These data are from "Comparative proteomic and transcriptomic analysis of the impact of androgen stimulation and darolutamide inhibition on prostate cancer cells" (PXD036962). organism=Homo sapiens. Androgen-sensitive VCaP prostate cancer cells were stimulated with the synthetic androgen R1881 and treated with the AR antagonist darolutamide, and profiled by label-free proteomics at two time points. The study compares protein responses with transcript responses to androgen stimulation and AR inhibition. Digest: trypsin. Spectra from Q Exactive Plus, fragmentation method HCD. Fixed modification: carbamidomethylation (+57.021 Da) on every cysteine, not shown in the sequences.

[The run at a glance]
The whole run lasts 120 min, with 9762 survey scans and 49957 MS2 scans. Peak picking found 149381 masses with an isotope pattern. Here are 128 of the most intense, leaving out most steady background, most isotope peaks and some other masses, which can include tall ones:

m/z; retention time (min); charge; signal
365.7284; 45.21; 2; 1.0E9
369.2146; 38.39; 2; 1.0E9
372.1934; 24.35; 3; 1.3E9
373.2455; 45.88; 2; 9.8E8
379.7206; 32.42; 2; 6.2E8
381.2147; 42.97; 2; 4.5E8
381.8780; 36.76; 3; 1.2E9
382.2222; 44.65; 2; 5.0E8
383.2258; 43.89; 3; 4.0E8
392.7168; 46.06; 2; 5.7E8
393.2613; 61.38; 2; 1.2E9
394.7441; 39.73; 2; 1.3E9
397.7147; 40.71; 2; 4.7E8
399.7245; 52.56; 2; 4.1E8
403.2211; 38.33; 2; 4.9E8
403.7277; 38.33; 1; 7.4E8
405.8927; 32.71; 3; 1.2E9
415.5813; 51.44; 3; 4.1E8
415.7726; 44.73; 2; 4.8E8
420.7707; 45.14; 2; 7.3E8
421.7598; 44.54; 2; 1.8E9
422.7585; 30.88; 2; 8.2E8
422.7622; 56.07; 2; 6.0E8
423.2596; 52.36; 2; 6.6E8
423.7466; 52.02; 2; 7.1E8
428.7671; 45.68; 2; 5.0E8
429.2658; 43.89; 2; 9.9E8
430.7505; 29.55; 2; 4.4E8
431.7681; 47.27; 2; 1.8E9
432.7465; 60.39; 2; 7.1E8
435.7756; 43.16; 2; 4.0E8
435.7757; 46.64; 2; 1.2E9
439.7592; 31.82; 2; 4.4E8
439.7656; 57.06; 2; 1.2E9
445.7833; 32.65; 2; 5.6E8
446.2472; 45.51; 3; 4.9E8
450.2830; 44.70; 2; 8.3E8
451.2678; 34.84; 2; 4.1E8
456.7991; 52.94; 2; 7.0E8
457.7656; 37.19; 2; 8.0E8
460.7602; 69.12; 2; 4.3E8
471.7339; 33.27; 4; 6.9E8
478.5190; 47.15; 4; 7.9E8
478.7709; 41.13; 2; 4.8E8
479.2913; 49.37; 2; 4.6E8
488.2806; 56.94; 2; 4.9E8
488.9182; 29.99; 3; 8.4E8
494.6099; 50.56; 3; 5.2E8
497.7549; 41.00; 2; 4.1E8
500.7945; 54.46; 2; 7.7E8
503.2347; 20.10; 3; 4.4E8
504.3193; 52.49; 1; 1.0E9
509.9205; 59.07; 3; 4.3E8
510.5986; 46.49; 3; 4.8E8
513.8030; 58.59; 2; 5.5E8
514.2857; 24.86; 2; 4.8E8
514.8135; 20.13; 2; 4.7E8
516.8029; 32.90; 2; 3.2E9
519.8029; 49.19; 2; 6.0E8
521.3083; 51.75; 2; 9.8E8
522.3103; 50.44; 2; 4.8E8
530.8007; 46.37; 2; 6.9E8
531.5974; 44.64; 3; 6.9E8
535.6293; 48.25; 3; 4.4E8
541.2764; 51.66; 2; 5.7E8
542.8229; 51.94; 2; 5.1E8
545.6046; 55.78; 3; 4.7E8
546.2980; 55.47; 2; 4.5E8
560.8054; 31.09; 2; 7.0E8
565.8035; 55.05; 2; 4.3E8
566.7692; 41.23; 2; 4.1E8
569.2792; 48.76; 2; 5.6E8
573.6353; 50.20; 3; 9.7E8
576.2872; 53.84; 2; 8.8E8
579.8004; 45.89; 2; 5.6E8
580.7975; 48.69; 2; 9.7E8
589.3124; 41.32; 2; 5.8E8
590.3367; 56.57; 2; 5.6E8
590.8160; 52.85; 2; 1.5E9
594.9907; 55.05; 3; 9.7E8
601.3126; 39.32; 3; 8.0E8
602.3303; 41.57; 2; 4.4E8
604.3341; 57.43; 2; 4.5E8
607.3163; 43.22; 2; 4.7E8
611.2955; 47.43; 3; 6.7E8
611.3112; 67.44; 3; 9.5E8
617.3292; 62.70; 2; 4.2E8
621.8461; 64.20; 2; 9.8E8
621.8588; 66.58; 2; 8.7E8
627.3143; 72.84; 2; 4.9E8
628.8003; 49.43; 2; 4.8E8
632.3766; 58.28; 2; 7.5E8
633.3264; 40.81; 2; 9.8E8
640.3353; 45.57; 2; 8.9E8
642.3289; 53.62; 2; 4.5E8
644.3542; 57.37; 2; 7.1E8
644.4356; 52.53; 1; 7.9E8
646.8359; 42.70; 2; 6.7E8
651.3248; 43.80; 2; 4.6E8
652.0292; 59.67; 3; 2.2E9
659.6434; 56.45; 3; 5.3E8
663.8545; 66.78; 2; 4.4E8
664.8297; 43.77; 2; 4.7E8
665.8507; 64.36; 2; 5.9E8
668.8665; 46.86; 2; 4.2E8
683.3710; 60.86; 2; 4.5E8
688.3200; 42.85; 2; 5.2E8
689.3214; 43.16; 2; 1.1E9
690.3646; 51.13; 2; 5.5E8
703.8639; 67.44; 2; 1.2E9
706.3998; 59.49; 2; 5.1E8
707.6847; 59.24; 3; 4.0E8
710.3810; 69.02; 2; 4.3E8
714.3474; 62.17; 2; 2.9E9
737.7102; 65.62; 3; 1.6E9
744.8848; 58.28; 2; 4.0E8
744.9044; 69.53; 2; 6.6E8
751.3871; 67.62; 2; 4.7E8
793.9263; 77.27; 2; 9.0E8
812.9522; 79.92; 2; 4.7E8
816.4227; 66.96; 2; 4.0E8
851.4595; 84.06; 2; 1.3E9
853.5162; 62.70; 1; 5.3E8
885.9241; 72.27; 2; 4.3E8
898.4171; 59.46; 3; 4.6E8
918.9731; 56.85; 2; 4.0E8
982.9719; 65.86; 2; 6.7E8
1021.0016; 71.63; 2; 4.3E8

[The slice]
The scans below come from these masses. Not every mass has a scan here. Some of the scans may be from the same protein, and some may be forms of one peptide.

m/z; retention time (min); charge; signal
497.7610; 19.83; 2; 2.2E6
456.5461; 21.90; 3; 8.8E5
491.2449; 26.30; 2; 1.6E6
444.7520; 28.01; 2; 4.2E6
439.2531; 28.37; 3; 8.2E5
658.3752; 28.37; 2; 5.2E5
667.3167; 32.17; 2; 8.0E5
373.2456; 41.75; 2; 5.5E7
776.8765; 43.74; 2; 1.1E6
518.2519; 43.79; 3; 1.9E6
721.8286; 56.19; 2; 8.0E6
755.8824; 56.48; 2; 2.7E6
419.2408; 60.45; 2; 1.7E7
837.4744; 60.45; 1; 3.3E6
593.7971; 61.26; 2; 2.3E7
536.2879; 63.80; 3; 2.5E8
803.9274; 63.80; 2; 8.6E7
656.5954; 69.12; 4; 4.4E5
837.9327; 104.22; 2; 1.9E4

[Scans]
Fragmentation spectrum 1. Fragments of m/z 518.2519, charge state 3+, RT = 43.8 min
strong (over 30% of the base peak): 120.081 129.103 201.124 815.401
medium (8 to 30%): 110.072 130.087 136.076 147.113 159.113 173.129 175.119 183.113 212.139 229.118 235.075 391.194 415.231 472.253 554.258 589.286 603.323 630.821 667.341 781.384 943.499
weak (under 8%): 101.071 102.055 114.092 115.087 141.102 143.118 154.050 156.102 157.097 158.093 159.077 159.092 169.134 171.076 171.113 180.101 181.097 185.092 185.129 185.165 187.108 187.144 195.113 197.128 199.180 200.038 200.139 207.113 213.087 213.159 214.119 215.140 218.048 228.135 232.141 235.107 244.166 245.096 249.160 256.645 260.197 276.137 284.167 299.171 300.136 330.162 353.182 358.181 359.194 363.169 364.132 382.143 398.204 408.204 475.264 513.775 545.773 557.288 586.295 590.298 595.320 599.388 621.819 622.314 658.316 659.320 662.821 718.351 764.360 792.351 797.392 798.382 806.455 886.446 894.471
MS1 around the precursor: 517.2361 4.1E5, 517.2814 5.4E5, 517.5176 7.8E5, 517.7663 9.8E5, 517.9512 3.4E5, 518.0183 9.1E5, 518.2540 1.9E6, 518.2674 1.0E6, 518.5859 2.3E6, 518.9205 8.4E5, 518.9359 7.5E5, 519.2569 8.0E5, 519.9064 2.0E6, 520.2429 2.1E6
What it could be:
1) DLFSM[Oxidation]KPDQSNVR - 99%
What each peak is:
- a2, 201.124
- y7, 815.401
- imm. F, 120.081
- y1, 175.119
- y5, 603.323
- b2, 229.118
- y11-CH4SO++, 630.821
- y10++, 589.286
- y8++, 472.253
- y8, 943.499
- internal-SM[Oxidation], 235.075
- y10-CH4SO++, 557.288
- internal-M[Oxidation]K, 276.137
- y11++, 662.821
- y6, 718.351
- internal-FS-CO, 207.113
- y4, 475.264
- imm. Q, 101.071
- y7++, 408.204
- y1-NH3, 158.093
- internal-FSM[Oxidation]-H2O, 364.132
- y9-CH4SO++, 513.775
- y5-NH3, 586.295
- internal-FS, 235.107
- y7-NH3, 798.382
- internal-FSM[Oxidation], 382.143
- y9++, 545.773
- internal-PD, 213.087
- y7-H2O, 797.392
- internal-PD-CO, 185.092
- internal-SM[Oxidation]K, 363.169
- internal-NV, 214.119
- b3-H2O, 358.181
Likely interfering peptide: KTGQPM[Oxidation]INLYTDR, 3+, precursor 518.27. Ions: y3 391.194, b4 415.231, y4 554.258, b6 659.320, y5 667.341, y6 781.384, b8 886.446, y7 894.471

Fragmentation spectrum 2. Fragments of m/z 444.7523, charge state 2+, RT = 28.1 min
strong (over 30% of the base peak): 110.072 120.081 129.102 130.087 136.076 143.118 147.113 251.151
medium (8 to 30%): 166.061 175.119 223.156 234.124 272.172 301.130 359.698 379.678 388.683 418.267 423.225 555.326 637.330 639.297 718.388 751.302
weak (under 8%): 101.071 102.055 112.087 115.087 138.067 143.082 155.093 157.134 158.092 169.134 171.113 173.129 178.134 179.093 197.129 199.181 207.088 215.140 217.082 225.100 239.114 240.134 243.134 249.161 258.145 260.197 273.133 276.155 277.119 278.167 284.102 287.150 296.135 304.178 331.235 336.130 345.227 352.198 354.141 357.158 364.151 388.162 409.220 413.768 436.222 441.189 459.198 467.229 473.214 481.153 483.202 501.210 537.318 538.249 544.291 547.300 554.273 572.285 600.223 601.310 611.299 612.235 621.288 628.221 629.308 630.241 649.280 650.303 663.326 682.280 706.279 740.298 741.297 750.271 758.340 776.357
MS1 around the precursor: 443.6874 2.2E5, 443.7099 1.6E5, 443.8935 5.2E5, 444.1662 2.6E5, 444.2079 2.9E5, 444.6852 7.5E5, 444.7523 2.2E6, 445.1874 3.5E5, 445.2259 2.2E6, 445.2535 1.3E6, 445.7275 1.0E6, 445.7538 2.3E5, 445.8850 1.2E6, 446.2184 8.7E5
What it could be:
1) GIYHSALK - 99%
What each peak is:
- imm. H, 110.072
- a2, 143.118
- y1-H2O, 129.102
- y1, 147.113
- imm. Y, 136.076
- y1-NH3, 130.087
- y6, 718.388
- y4, 418.267
- y5, 555.326
- y6++, 359.698
- b6, 629.308
- b2, 171.113
- internal-HSAL, 409.220
- internal-YHSA, 459.198
- b6-H2O, 611.299
- y2, 260.197
- y5++, 278.167
- y3, 331.235
- y5-H2O, 537.318
- internal-HSA, 296.135
- internal-YHS, 388.162
- a6, 601.310
Likely interfering peptide: IHTDFEK, 2+, precursor 445.23. Ions: b2 251.151, y2 276.155, b3 352.198, y3 423.225, b4 467.229, y4 538.249, y5 639.297, y6 776.357

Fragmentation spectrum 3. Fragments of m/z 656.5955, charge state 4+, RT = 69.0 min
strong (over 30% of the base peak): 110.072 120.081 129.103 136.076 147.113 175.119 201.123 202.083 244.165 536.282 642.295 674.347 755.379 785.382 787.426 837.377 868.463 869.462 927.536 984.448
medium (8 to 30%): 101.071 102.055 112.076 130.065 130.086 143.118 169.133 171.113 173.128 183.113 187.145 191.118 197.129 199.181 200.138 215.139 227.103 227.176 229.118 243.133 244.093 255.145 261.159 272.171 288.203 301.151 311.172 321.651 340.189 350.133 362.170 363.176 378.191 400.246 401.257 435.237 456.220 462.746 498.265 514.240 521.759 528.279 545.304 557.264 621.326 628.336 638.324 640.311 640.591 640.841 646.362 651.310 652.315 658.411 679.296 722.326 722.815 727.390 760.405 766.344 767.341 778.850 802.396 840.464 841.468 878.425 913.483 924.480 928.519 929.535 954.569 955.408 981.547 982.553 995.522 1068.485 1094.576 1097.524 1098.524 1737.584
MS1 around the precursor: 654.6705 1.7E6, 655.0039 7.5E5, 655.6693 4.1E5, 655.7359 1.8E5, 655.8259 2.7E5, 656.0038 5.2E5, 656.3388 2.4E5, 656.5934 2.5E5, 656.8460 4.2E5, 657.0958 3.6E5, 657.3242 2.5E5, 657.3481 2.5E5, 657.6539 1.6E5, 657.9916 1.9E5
What it could be:
1) RLEEQEKEQVM[Oxidation]LVAHLEEQLR - 99%
What each peak is:
- imm. H, 110.072
- y6, 787.426
- y1, 175.119
- b6, 785.382
- y5, 674.347
- b5-H2O, 638.324
- y8, 995.522
- p-CH4SO++++ isotope, 640.841
- y12++, 727.390
- p-CH4SO++++, 640.591
- y7, 924.480
- imm. Q, 101.071
- b4, 528.279
- imm. E, 102.055
- y8++, 498.265
- y9, 1094.576
- b8++, 521.759
- y4, 545.304
- b7, 913.483
- y7++, 462.746
- y2, 288.203
- b3-H2O++, 191.118
Likely interfering peptide: RNENQLIIFADDTYPR, 3+, precursor 655.67. Ions: y2 272.171, y3 435.237, y4 536.282, b5 642.295, y5 651.310, b6 755.379, y7 837.377, b7 868.463, b8 981.547, y9 1097.524

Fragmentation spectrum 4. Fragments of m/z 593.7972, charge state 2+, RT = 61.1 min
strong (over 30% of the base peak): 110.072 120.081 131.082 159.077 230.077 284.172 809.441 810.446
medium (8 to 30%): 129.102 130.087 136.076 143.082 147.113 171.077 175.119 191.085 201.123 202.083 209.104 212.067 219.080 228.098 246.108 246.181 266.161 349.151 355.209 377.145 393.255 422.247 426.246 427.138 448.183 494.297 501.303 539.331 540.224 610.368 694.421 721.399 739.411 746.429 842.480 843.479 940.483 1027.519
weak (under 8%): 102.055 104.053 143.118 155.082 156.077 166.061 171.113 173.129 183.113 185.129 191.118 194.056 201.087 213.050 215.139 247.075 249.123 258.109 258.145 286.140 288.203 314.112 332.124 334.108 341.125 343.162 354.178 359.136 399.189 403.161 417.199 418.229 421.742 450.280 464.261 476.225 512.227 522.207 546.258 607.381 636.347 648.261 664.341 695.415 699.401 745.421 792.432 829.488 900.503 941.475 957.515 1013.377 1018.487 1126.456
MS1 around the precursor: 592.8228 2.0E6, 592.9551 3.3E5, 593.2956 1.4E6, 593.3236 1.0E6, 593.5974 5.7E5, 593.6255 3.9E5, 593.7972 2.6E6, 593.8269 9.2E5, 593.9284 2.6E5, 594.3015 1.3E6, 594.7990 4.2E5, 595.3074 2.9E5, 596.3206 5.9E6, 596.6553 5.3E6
What it could be:
1) [Formyl]-SNFAEALAAHK - 75%
2) S[Formyl]NFAEALAAHK - 10%
The peaks do not settle the modification site.
What each peak is (top candidate):
- imm. F, 120.081
- b2, 230.077
- y8, 810.446
- y2, 284.172
- imm. H, 110.072
- y1, 147.113
- b3, 377.145
- a3, 349.151
- y7, 739.411
- y1-H2O, 129.102
- y6, 610.368
- b2-H2O, 212.067
- internal-AA, 143.082
- y1-NH3, 130.087
- y4, 426.246
- y2-H2O, 266.161
- y3, 355.209
- b4, 448.183
- y5, 539.331
- a2, 202.083
- y7-H2O, 721.399
- y9-NH3, 940.483
- internal-AH, 209.104
- internal-AE, 201.087
- y8-H2O, 792.432
- imm. E, 102.055
- b2-NH3, 213.050
- y9, 957.515
- internal-AL, 185.129
- b3-H2O, 359.136
- b6, 648.261
- b10-NH3++, 512.227

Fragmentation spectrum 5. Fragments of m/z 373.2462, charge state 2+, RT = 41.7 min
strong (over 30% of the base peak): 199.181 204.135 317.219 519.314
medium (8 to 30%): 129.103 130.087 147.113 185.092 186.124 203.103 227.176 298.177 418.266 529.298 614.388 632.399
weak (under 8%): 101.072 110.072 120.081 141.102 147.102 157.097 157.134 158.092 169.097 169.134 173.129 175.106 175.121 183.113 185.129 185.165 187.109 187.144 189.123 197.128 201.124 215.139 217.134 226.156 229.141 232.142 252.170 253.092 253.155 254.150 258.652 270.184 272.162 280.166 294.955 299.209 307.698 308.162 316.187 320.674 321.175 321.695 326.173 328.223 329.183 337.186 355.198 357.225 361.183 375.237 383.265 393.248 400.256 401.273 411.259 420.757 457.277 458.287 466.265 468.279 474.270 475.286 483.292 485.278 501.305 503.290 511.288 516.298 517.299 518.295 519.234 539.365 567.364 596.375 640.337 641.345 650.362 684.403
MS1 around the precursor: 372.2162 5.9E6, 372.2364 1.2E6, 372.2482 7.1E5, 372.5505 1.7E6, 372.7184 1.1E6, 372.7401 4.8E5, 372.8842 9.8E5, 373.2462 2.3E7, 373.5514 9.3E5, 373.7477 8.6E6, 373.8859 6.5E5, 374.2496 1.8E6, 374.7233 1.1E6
What it could be:
1) LLTTIGK - 75%
2) ILTTLGK - 25%
Mass alone cannot separate the I and L versions.
What each peak is (top candidate):
- a2, 199.181
- y2, 204.135
- y5, 519.314
- y3, 317.219
- y1-H2O, 129.103
- y6, 632.399
- internal-LTT-H2O, 298.177
- y4, 418.266
- b2, 227.176
- y1, 147.113
- internal-TT, 203.103
- y2-H2O, 186.124
- y6-H2O, 614.388
- internal-TT-H2O, 185.092
- y1-NH3, 130.087
- internal-LT-CO, 187.144
- internal-LT, 215.139
- y5-H2O, 501.305
- internal-TT-CO, 175.106
- internal-LTT, 316.187
- b4-H2O, 411.259
- y2-NH3, 187.109
- y4-H2O, 400.256
- internal-TIG-H2O, 254.150
- internal-LT-H2O, 197.128
- internal-TIG, 272.162
- y3-H2O, 299.209
- y6-H2O++, 307.698
- b3, 328.223
- y4-NH3++, 201.124

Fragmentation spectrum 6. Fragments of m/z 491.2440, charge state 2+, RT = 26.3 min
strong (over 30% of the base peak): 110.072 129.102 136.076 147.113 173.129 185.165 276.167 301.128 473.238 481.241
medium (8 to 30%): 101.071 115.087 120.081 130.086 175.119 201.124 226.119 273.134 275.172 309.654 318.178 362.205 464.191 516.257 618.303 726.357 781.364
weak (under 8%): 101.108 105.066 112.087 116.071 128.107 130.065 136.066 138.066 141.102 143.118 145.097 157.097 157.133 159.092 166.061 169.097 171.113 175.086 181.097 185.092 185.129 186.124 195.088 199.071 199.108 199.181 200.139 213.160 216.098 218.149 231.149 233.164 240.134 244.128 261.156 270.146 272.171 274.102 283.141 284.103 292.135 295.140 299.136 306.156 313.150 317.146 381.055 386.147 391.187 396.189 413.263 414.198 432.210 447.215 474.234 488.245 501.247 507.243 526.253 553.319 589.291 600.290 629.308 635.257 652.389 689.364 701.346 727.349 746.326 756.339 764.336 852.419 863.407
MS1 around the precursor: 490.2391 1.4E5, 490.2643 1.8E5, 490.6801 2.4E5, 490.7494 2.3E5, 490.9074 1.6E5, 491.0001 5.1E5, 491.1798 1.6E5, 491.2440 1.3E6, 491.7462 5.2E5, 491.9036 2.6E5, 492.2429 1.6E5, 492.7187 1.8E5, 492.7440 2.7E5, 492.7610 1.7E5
What it could be:
1) SIYHYGNK - 99%
What each peak is:
- a2, 173.129
- y1-H2O, 129.102
- imm. H, 110.072
- imm. Y, 136.076
- y1, 147.113
- y4, 481.241
- y1-NH3, 130.086
- y6, 781.364
- y5, 618.303
- b2, 201.124
- internal-YHY, 464.191
- y5++, 309.654
- y3, 318.178
- y6++, 391.187
- y2, 261.156
- y6-NH3, 764.336
- b4, 501.247
- y2-NH3, 244.128
- imm. K, 101.108

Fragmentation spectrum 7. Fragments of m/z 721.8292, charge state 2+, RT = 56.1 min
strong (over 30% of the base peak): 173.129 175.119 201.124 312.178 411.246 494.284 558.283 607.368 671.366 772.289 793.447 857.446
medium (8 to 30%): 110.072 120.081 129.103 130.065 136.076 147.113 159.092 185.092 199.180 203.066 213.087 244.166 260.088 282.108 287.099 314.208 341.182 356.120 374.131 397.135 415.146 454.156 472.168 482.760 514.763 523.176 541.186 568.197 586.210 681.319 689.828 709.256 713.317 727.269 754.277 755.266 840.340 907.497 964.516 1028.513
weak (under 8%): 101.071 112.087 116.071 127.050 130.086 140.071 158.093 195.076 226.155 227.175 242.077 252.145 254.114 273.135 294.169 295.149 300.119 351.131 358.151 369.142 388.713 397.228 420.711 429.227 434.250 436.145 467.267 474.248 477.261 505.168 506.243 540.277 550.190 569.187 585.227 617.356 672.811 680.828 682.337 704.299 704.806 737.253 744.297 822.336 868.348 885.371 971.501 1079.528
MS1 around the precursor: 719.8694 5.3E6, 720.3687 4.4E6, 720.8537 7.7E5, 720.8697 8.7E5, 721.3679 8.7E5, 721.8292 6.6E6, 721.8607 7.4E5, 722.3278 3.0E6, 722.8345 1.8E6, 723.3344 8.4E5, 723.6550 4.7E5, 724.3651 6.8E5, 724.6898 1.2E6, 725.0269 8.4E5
What it could be:
1) [Gln->pyro-Glu]-QTSDGNWLM[Oxidation]VHR - 99%
What each peak is:
- y1, 175.119
- y2, 312.178
- y4-CH4SO, 494.284
- y5-CH4SO, 607.368
- y3, 411.246
- y5, 671.366
- y4, 558.283
- y6-CH4SO, 793.447
- b7, 772.289
- y6, 857.446
- b6, 586.210
- b4, 415.146
- b5, 472.168
- imm. W, 159.092
- internal-SDG, 260.088
- y8-CH4SO, 964.516
- b2, 213.087
- b4-H2O, 397.135
- y7-CH4SO, 907.497
- b7-NH3, 755.266
- b6-H2O, 568.197
- p-CH4SO++, 689.828
- imm. H, 110.072
- internal-SD, 203.066
- b3-H2O, 282.108
- internal-DGN, 287.099
- p-NH3++, 713.317
- y8-CH4SO++, 482.760
- y8, 1028.513
- b5-H2O, 454.156
- b7-H2O, 754.277
- internal-SDGN, 374.131
- y8++, 514.763
- a2, 185.092
- y6++, 429.227
- b3, 300.119
- y2-H2O, 294.169
- b8-NH3, 868.348
- a7, 744.297
- y8-NH3++, 506.243
- b8, 885.371
- b6-NH3, 569.187
- b2-H2O, 195.076
- imm. Q, 101.071
- imm. R-NH3, 112.087
- internal-SDG-H2O, 242.077
- y6-NH3++, 420.711
- y2-NH3, 295.149
- y1-NH3, 158.093
- y6-CH4SO++, 397.228
- internal-GNW, 358.151

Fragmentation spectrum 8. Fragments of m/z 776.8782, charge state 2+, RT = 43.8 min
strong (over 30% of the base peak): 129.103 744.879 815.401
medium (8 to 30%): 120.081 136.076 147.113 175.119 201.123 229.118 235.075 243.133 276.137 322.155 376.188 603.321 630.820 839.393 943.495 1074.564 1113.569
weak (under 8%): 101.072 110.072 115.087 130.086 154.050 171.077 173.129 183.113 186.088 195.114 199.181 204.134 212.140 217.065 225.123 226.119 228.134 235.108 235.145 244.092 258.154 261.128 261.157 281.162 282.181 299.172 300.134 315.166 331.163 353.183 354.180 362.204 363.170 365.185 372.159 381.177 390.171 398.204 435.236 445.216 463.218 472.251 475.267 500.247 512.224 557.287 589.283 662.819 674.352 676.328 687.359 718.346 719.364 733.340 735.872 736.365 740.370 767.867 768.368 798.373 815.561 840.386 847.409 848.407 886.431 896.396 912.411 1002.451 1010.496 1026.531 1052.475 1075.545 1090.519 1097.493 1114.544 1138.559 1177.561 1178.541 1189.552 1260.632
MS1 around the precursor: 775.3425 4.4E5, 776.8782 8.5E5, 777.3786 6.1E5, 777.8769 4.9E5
Same neutral mass as scan 1, at another charge and at about the same time. The peaks in common include that scan's y4, y5, y6, y7, y8, y8++, y10++ and y11++.
What it could be:
1) DLFSM[Oxidation]KPDQSNVR - 99%
What each peak is:
- y7, 815.401
- p-CH4SO++, 744.879
- imm. F, 120.081
- b2, 229.118
- y5, 603.321
- a2, 201.123
- y1, 175.119
- y8, 943.495
- y10-CH4SO, 1113.569
- b3, 376.188
- y11-CH4SO++, 630.820
- internal-SM[Oxidation], 235.075
- internal-M[Oxidation]K, 276.137
- y9-CH4SO, 1026.531
- y10-CH4SO++, 557.287
- y10, 1177.561
- y11++, 662.819
- y8++, 472.251
- y10++, 589.283
- p-NH3++, 768.368
- b4, 463.218
- imm. Q, 101.072
- y6, 718.346
- y12-CH4SO++, 687.359
- y11-CH4SO, 1260.632
- y7-NH3, 798.373
- b8-CH4SO, 886.431
- internal-SM[Oxidation]K, 363.170
- y4, 475.267
- internal-LF, 261.157
- internal-FS, 235.108
- p-H2O++, 767.867
- internal-SM[Oxidation]-H2O, 217.065
- y12++, 719.364
- b6-CH4SO, 674.352
- internal-DQ, 244.092

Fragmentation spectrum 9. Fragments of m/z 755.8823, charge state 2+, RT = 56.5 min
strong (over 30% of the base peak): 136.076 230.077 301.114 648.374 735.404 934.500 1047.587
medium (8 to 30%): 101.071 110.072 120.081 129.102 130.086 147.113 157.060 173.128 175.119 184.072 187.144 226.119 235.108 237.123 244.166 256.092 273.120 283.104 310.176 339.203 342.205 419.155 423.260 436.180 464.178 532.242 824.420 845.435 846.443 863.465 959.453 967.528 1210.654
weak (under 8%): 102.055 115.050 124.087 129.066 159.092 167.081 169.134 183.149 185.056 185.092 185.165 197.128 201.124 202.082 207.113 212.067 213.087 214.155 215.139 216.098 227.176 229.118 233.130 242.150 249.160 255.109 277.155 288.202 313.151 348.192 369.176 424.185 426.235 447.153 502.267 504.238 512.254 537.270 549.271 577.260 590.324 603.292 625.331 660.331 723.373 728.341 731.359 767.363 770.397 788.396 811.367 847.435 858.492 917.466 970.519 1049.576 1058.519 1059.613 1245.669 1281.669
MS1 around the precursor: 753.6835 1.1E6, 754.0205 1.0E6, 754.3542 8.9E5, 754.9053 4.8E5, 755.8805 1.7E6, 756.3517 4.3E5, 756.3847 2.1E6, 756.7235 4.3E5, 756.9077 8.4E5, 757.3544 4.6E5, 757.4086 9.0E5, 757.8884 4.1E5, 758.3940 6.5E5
What it could be:
1) NN[Deamidated]AYLAQSPQLYK - 80%
2) N[Deamidated]NAYLAQSPQLYK - 20%
The peaks do not settle the modification site.
What each peak is (top candidate):
- b2, 230.077
- b3, 301.114
- y8, 934.500
- imm. Y, 136.076
- y5, 648.374
- y9, 1047.587
- y6, 735.404
- y1-H2O, 129.102
- y1, 147.113
- internal-PQ, 226.119
- y7-NH3, 846.443
- y1-NH3, 130.086
- imm. Q, 101.071
- y7, 863.465
- internal-PQL, 339.203
- y2, 310.176
- y10, 1210.654
- b4, 464.178
- internal-AY, 235.108
- y3, 423.260
- a3, 273.120
- b3-H2O, 283.104
- a4, 436.180
- internal-YL-CO, 249.160
- b2-H2O, 212.067
- b4-NH3, 447.153
- internal-AYL, 348.192
- internal-PQLY, 502.267
- internal-SPQL, 426.235
- internal-SP, 185.092
- a2, 202.082
- internal-AY-CO, 207.113
- b5, 577.260
- internal-YL, 277.155
- internal-QS, 216.098
- internal-QL-CO, 214.155
- internal-QL, 242.150
- internal-SP-H2O, 167.081
- internal-QSP, 313.151
- y8-NH3, 917.466

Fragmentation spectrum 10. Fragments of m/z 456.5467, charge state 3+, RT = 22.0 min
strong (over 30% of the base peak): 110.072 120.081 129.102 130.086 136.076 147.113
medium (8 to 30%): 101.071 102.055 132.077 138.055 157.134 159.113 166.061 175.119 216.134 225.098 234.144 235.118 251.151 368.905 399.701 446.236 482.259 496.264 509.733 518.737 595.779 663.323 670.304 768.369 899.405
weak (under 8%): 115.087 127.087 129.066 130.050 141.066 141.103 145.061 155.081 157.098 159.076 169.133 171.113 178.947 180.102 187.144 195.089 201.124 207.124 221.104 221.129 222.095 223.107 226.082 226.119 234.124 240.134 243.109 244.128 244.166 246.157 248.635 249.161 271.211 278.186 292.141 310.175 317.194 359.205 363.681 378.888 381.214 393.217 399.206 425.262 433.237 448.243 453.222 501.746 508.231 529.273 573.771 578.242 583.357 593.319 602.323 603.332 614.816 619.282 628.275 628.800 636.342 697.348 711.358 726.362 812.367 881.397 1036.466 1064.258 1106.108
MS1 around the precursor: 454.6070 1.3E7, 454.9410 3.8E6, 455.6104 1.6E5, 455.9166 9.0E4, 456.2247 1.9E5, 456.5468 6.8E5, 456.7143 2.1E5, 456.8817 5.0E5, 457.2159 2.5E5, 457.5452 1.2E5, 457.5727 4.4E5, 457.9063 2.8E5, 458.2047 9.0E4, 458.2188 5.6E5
What it could be:
1) IAM[Oxidation]HSDSQTFSK - 99%
What each peak is:
- imm. H, 110.072
- y1-H2O, 129.102
- imm. F, 120.081
- y1-NH3, 130.086
- y1, 147.113
- y2, 234.144
- y8, 899.405
- y9++, 518.737
- imm. Q, 101.071
- y4, 482.259
- a2, 157.134
- y9-H2O++, 509.733
- b4++, 235.118
- y2-H2O, 216.134
- y3, 381.214
- y9, 1036.466
- y7, 812.367
- y8-H2O, 881.397
- y6, 697.348

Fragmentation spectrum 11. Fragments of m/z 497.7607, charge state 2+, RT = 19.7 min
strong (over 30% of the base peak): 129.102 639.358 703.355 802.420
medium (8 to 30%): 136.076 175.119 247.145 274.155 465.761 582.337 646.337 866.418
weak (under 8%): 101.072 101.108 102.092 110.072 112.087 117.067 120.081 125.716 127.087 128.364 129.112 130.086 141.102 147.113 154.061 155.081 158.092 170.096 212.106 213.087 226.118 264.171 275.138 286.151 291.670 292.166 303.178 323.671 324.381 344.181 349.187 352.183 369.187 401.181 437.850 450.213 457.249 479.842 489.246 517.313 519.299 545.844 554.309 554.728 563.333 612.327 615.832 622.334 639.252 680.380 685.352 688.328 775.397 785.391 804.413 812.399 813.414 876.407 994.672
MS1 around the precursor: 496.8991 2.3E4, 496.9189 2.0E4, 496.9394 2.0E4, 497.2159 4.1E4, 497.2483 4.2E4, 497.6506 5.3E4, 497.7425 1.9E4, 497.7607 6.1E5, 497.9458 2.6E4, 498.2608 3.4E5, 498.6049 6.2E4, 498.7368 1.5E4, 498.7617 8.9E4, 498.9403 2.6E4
What it could be:
1) KYGPVM[Oxidation]QR - 99%
What each peak is:
- y6-CH4SO, 639.358
- y7-CH4SO, 802.420
- y6, 703.355
- y7, 866.418
- imm. Y, 136.076
- y5-CH4SO, 582.337
- y1, 175.119
- p-CH4SO++, 465.761
- y5, 646.337
- b2-H2O, 274.155
- y5++, 323.671
- b2, 292.166
- a1, 101.108
- imm. Q, 101.072
- b2-NH3, 275.138
- p-NH3++, 489.246
- y2-NH3, 286.151
- y3, 450.213
- imm. R, 129.112
- a2, 264.171
- y2, 303.178
- b3, 349.187
- y1-NH3, 158.092
- imm. R-NH3, 112.087
- y6++, 352.183
- y5-CH4SO++, 291.670

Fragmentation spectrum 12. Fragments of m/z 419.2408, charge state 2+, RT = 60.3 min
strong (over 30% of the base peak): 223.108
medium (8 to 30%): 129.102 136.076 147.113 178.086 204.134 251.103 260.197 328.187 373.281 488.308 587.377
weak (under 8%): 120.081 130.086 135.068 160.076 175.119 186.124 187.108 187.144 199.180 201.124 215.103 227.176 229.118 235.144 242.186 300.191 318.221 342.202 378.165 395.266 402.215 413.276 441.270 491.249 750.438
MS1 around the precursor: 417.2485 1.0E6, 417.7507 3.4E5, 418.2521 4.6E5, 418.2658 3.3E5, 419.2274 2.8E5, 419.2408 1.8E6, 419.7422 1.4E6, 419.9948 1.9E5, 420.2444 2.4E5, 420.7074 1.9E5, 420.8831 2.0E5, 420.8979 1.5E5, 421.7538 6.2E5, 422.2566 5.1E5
What it could be:
1) SYVDLLK - 99%
What each peak is:
- a2, 223.108
- y5, 587.377
- internal-VDL, 328.187
- imm. Y, 136.076
- y1, 147.113
- y2, 260.197
- y4, 488.308
- y1-H2O, 129.102
- y3, 373.281
- b2, 251.103
- y1-NH3, 130.086
- internal-DL, 229.118
- internal-VD, 215.103
- internal-YVD, 378.165
- internal-DL-CO, 201.124
- internal-DLL, 342.202
- y2-H2O, 242.186
- internal-VDLL, 441.270
- y6, 750.438
- internal-LL-CO, 199.180
- internal-LL, 227.176
- internal-VD-CO, 187.108
- internal-YVDL, 491.249

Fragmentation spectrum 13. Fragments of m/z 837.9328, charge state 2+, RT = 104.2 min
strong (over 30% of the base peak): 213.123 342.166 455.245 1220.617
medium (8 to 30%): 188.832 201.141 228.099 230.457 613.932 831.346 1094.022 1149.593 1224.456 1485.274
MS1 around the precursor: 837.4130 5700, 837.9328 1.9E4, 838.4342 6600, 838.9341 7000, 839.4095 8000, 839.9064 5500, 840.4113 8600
What it could be:
1) [Formyl]-AIELATTLDESLTNR - 40%
2) something unlisted - 60%
What each peak is:
- b3, 342.166
- b2, 213.123
- b4, 455.245
- y11, 1220.617
- y10, 1149.593

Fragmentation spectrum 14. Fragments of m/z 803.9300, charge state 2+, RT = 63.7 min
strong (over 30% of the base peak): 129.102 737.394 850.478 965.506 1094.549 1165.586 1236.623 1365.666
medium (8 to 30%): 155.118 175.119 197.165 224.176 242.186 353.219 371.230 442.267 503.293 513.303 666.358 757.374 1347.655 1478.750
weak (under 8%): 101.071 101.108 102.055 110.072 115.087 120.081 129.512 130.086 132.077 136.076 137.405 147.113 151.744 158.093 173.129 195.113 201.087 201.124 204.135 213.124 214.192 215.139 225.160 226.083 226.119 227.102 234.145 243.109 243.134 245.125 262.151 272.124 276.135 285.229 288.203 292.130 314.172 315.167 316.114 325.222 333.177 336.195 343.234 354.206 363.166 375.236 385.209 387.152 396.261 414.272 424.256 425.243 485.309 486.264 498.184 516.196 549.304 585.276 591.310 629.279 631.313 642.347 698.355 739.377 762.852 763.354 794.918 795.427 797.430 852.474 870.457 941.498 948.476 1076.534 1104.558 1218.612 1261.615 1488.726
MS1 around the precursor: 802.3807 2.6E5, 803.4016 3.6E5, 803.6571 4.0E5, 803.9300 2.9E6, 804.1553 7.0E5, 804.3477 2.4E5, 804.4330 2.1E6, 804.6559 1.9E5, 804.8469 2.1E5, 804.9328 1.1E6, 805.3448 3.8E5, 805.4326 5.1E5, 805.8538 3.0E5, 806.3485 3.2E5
What it could be:
1) KLEAAEDIAYQLSR - 99%
What each peak is:
- y12, 1365.666
- y11, 1236.623
- y10, 1165.586
- y7, 850.478
- y9, 1094.549
- y8, 965.506
- y6, 737.394
- y13, 1478.750
- y5, 666.358
- b2, 242.186
- y1, 175.119
- b3-H2O, 353.219
- b3, 371.230
- b7, 757.374
- b2-H2O, 224.176
- b5, 513.303
- y12-H2O, 1347.655
- y4, 503.293
- b4, 442.267
- y2, 262.151
- y3, 375.236
- a1, 101.108
- b2-NH3, 225.160
- b6, 642.347
- internal-LEA, 314.172
- internal-LE, 243.134
- internal-EA, 201.087
- p-H2O++ isotope, 795.427
- imm. Y, 136.076
- internal-EAA, 272.124
- b8, 870.457
- a4, 414.272
- a2, 214.192
- internal-LE-CO, 215.139
- p-H2O++, 794.918
- a5, 485.309
- b9, 941.498
- y9-H2O, 1076.534
- y1-NH3, 158.093
- b4-NH3, 425.243
- y2-NH3, 245.125
- internal-LEAA, 385.209
- b3-NH3, 354.206
- b10, 1104.558
- imm. Q, 101.071
- imm. E, 102.055
- internal-AED, 316.114
- b4-H2O, 424.256
- internal-YQ, 292.130
- internal-LS-CO, 173.129
- internal-AYQ, 363.166
- a3, 343.234
- internal-LS, 201.124
- y4-NH3, 486.264
- y8-NH3, 948.476
- internal-AAED, 387.152
- y11-H2O, 1218.612

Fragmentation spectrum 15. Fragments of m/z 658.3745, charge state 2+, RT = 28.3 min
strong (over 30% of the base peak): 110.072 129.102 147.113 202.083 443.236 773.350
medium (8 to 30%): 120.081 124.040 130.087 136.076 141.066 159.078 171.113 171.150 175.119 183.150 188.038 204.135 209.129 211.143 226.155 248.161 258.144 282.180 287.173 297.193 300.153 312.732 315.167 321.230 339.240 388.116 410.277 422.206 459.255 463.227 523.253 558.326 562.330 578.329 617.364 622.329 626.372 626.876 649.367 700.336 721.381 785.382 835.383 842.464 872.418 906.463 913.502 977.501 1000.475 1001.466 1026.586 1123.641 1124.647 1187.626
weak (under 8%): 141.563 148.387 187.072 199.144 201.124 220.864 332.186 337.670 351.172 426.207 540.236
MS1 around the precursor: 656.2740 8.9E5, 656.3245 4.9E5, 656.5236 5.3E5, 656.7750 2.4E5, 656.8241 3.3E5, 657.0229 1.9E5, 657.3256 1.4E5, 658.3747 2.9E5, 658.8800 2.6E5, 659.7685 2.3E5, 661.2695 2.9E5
What it could be:
1) KPIAGQVVTAM[Oxidation]GK - 99%
What each peak is:
- y1-H2O, 129.102
- y1, 147.113
- p-CH4SO++ isotope, 626.876
- y1-NH3, 130.087
- y2, 204.135
- p-CH4SO++, 626.372
- y10, 977.501
- b3-H2O, 321.230
- y5, 523.253
- y7, 721.381
- b3, 339.240
- b4, 410.277
- y9, 906.463
- y12, 1187.626
- b2, 226.155
- y3-CH4SO, 287.173
- y6-CH4SO, 558.326
- y4, 422.206
- y6, 622.329
- b2-NH3, 209.129
- b6-NH3, 578.329
- y12-CH4SO, 1123.641
- internal-PIA, 282.180
- p-H2O++, 649.367
- y5-CH4SO, 459.255
- y3, 351.172

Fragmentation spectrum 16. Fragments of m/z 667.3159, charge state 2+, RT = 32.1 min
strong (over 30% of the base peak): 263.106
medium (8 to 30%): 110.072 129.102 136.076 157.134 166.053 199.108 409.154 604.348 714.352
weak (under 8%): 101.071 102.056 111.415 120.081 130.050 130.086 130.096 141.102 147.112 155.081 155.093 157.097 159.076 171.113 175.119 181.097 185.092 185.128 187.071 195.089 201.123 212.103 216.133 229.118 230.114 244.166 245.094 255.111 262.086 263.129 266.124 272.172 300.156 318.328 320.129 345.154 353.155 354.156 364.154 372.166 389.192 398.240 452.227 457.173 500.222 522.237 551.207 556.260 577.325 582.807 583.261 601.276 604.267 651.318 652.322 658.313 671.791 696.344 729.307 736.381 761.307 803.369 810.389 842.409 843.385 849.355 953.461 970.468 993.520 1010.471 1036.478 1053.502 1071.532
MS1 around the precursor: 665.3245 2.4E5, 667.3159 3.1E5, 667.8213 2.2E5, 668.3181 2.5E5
What it could be:
1) FSHQTLQQTPM[Oxidation] - 99%
What each peak is:
- y2, 263.106
- y2-CH4SO, 199.108
- y1, 166.053
- imm. H, 110.072
- b6, 714.352
- y3, 364.154
- b4, 500.222
- b5, 601.276
- b6-H2O, 696.344
- imm. F, 120.081
- b7, 842.409
- internal-HQ, 266.124
- b5-H2O, 583.261
- y3-CH4SO, 300.156
- b3, 372.166
- b8, 970.468
- imm. Q, 101.071
- b9-H2O, 1053.502
- internal-QT-H2O, 212.103
- b9, 1071.532
- y1-CH4SO, 102.056
- b3-H2O, 354.156
- b8-NH3, 953.461
- p-H2O++, 658.313
- y2-H2O, 245.094
- internal-QT, 230.114
- internal-SHQ, 353.155

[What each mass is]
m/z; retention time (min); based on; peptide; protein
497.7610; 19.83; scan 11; KYGPVM[Oxidation]QR; NCKAP1
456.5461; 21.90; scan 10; IAM[Oxidation]HSDSQTFSK; CAPN7
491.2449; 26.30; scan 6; SIYHYGNK; DBR1
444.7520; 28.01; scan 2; GIYHSALK; FOCAD
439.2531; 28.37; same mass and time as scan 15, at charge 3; KPIAGQVVTAM[Oxidation]GK; PXN
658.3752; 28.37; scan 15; KPIAGQVVTAM[Oxidation]GK; PXN
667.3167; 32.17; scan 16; FSHQTLQQTPM[Oxidation]; MED12
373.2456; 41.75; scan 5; LLTTIGK (I or L uncertain); EIF4G1 (or a close relative)
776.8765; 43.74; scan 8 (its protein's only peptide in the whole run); DLFSM[Oxidation]KPDQSNVR; SLC12A7 (rests on one peptide)
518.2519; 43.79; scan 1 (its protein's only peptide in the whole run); DLFSM[Oxidation]KPDQSNVR; SLC12A7 (rests on one peptide)
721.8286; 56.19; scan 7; [Gln->pyro-Glu]-QTSDGNWLM[Oxidation]VHR; CPNE3
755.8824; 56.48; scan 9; NN[Deamidated]AYLAQSPQLYK (site uncertain); DARS1
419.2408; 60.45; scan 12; SYVDLLK; NAA15
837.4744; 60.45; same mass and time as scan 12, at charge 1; SYVDLLK; NAA15
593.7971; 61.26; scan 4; [Formyl]-SNFAEALAAHK (site uncertain); P4HB
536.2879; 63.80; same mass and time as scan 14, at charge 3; KLEAAEDIAYQLSR; PHB1
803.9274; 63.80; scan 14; KLEAAEDIAYQLSR; PHB1
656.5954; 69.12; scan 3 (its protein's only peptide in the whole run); RLEEQEKEQVM[Oxidation]LVAHLEEQLR; KIF16B (rests on one peptide)
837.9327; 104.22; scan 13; [Formyl]-AIELATTLDESLTNR (only a guess); NAA15, if the peptide is right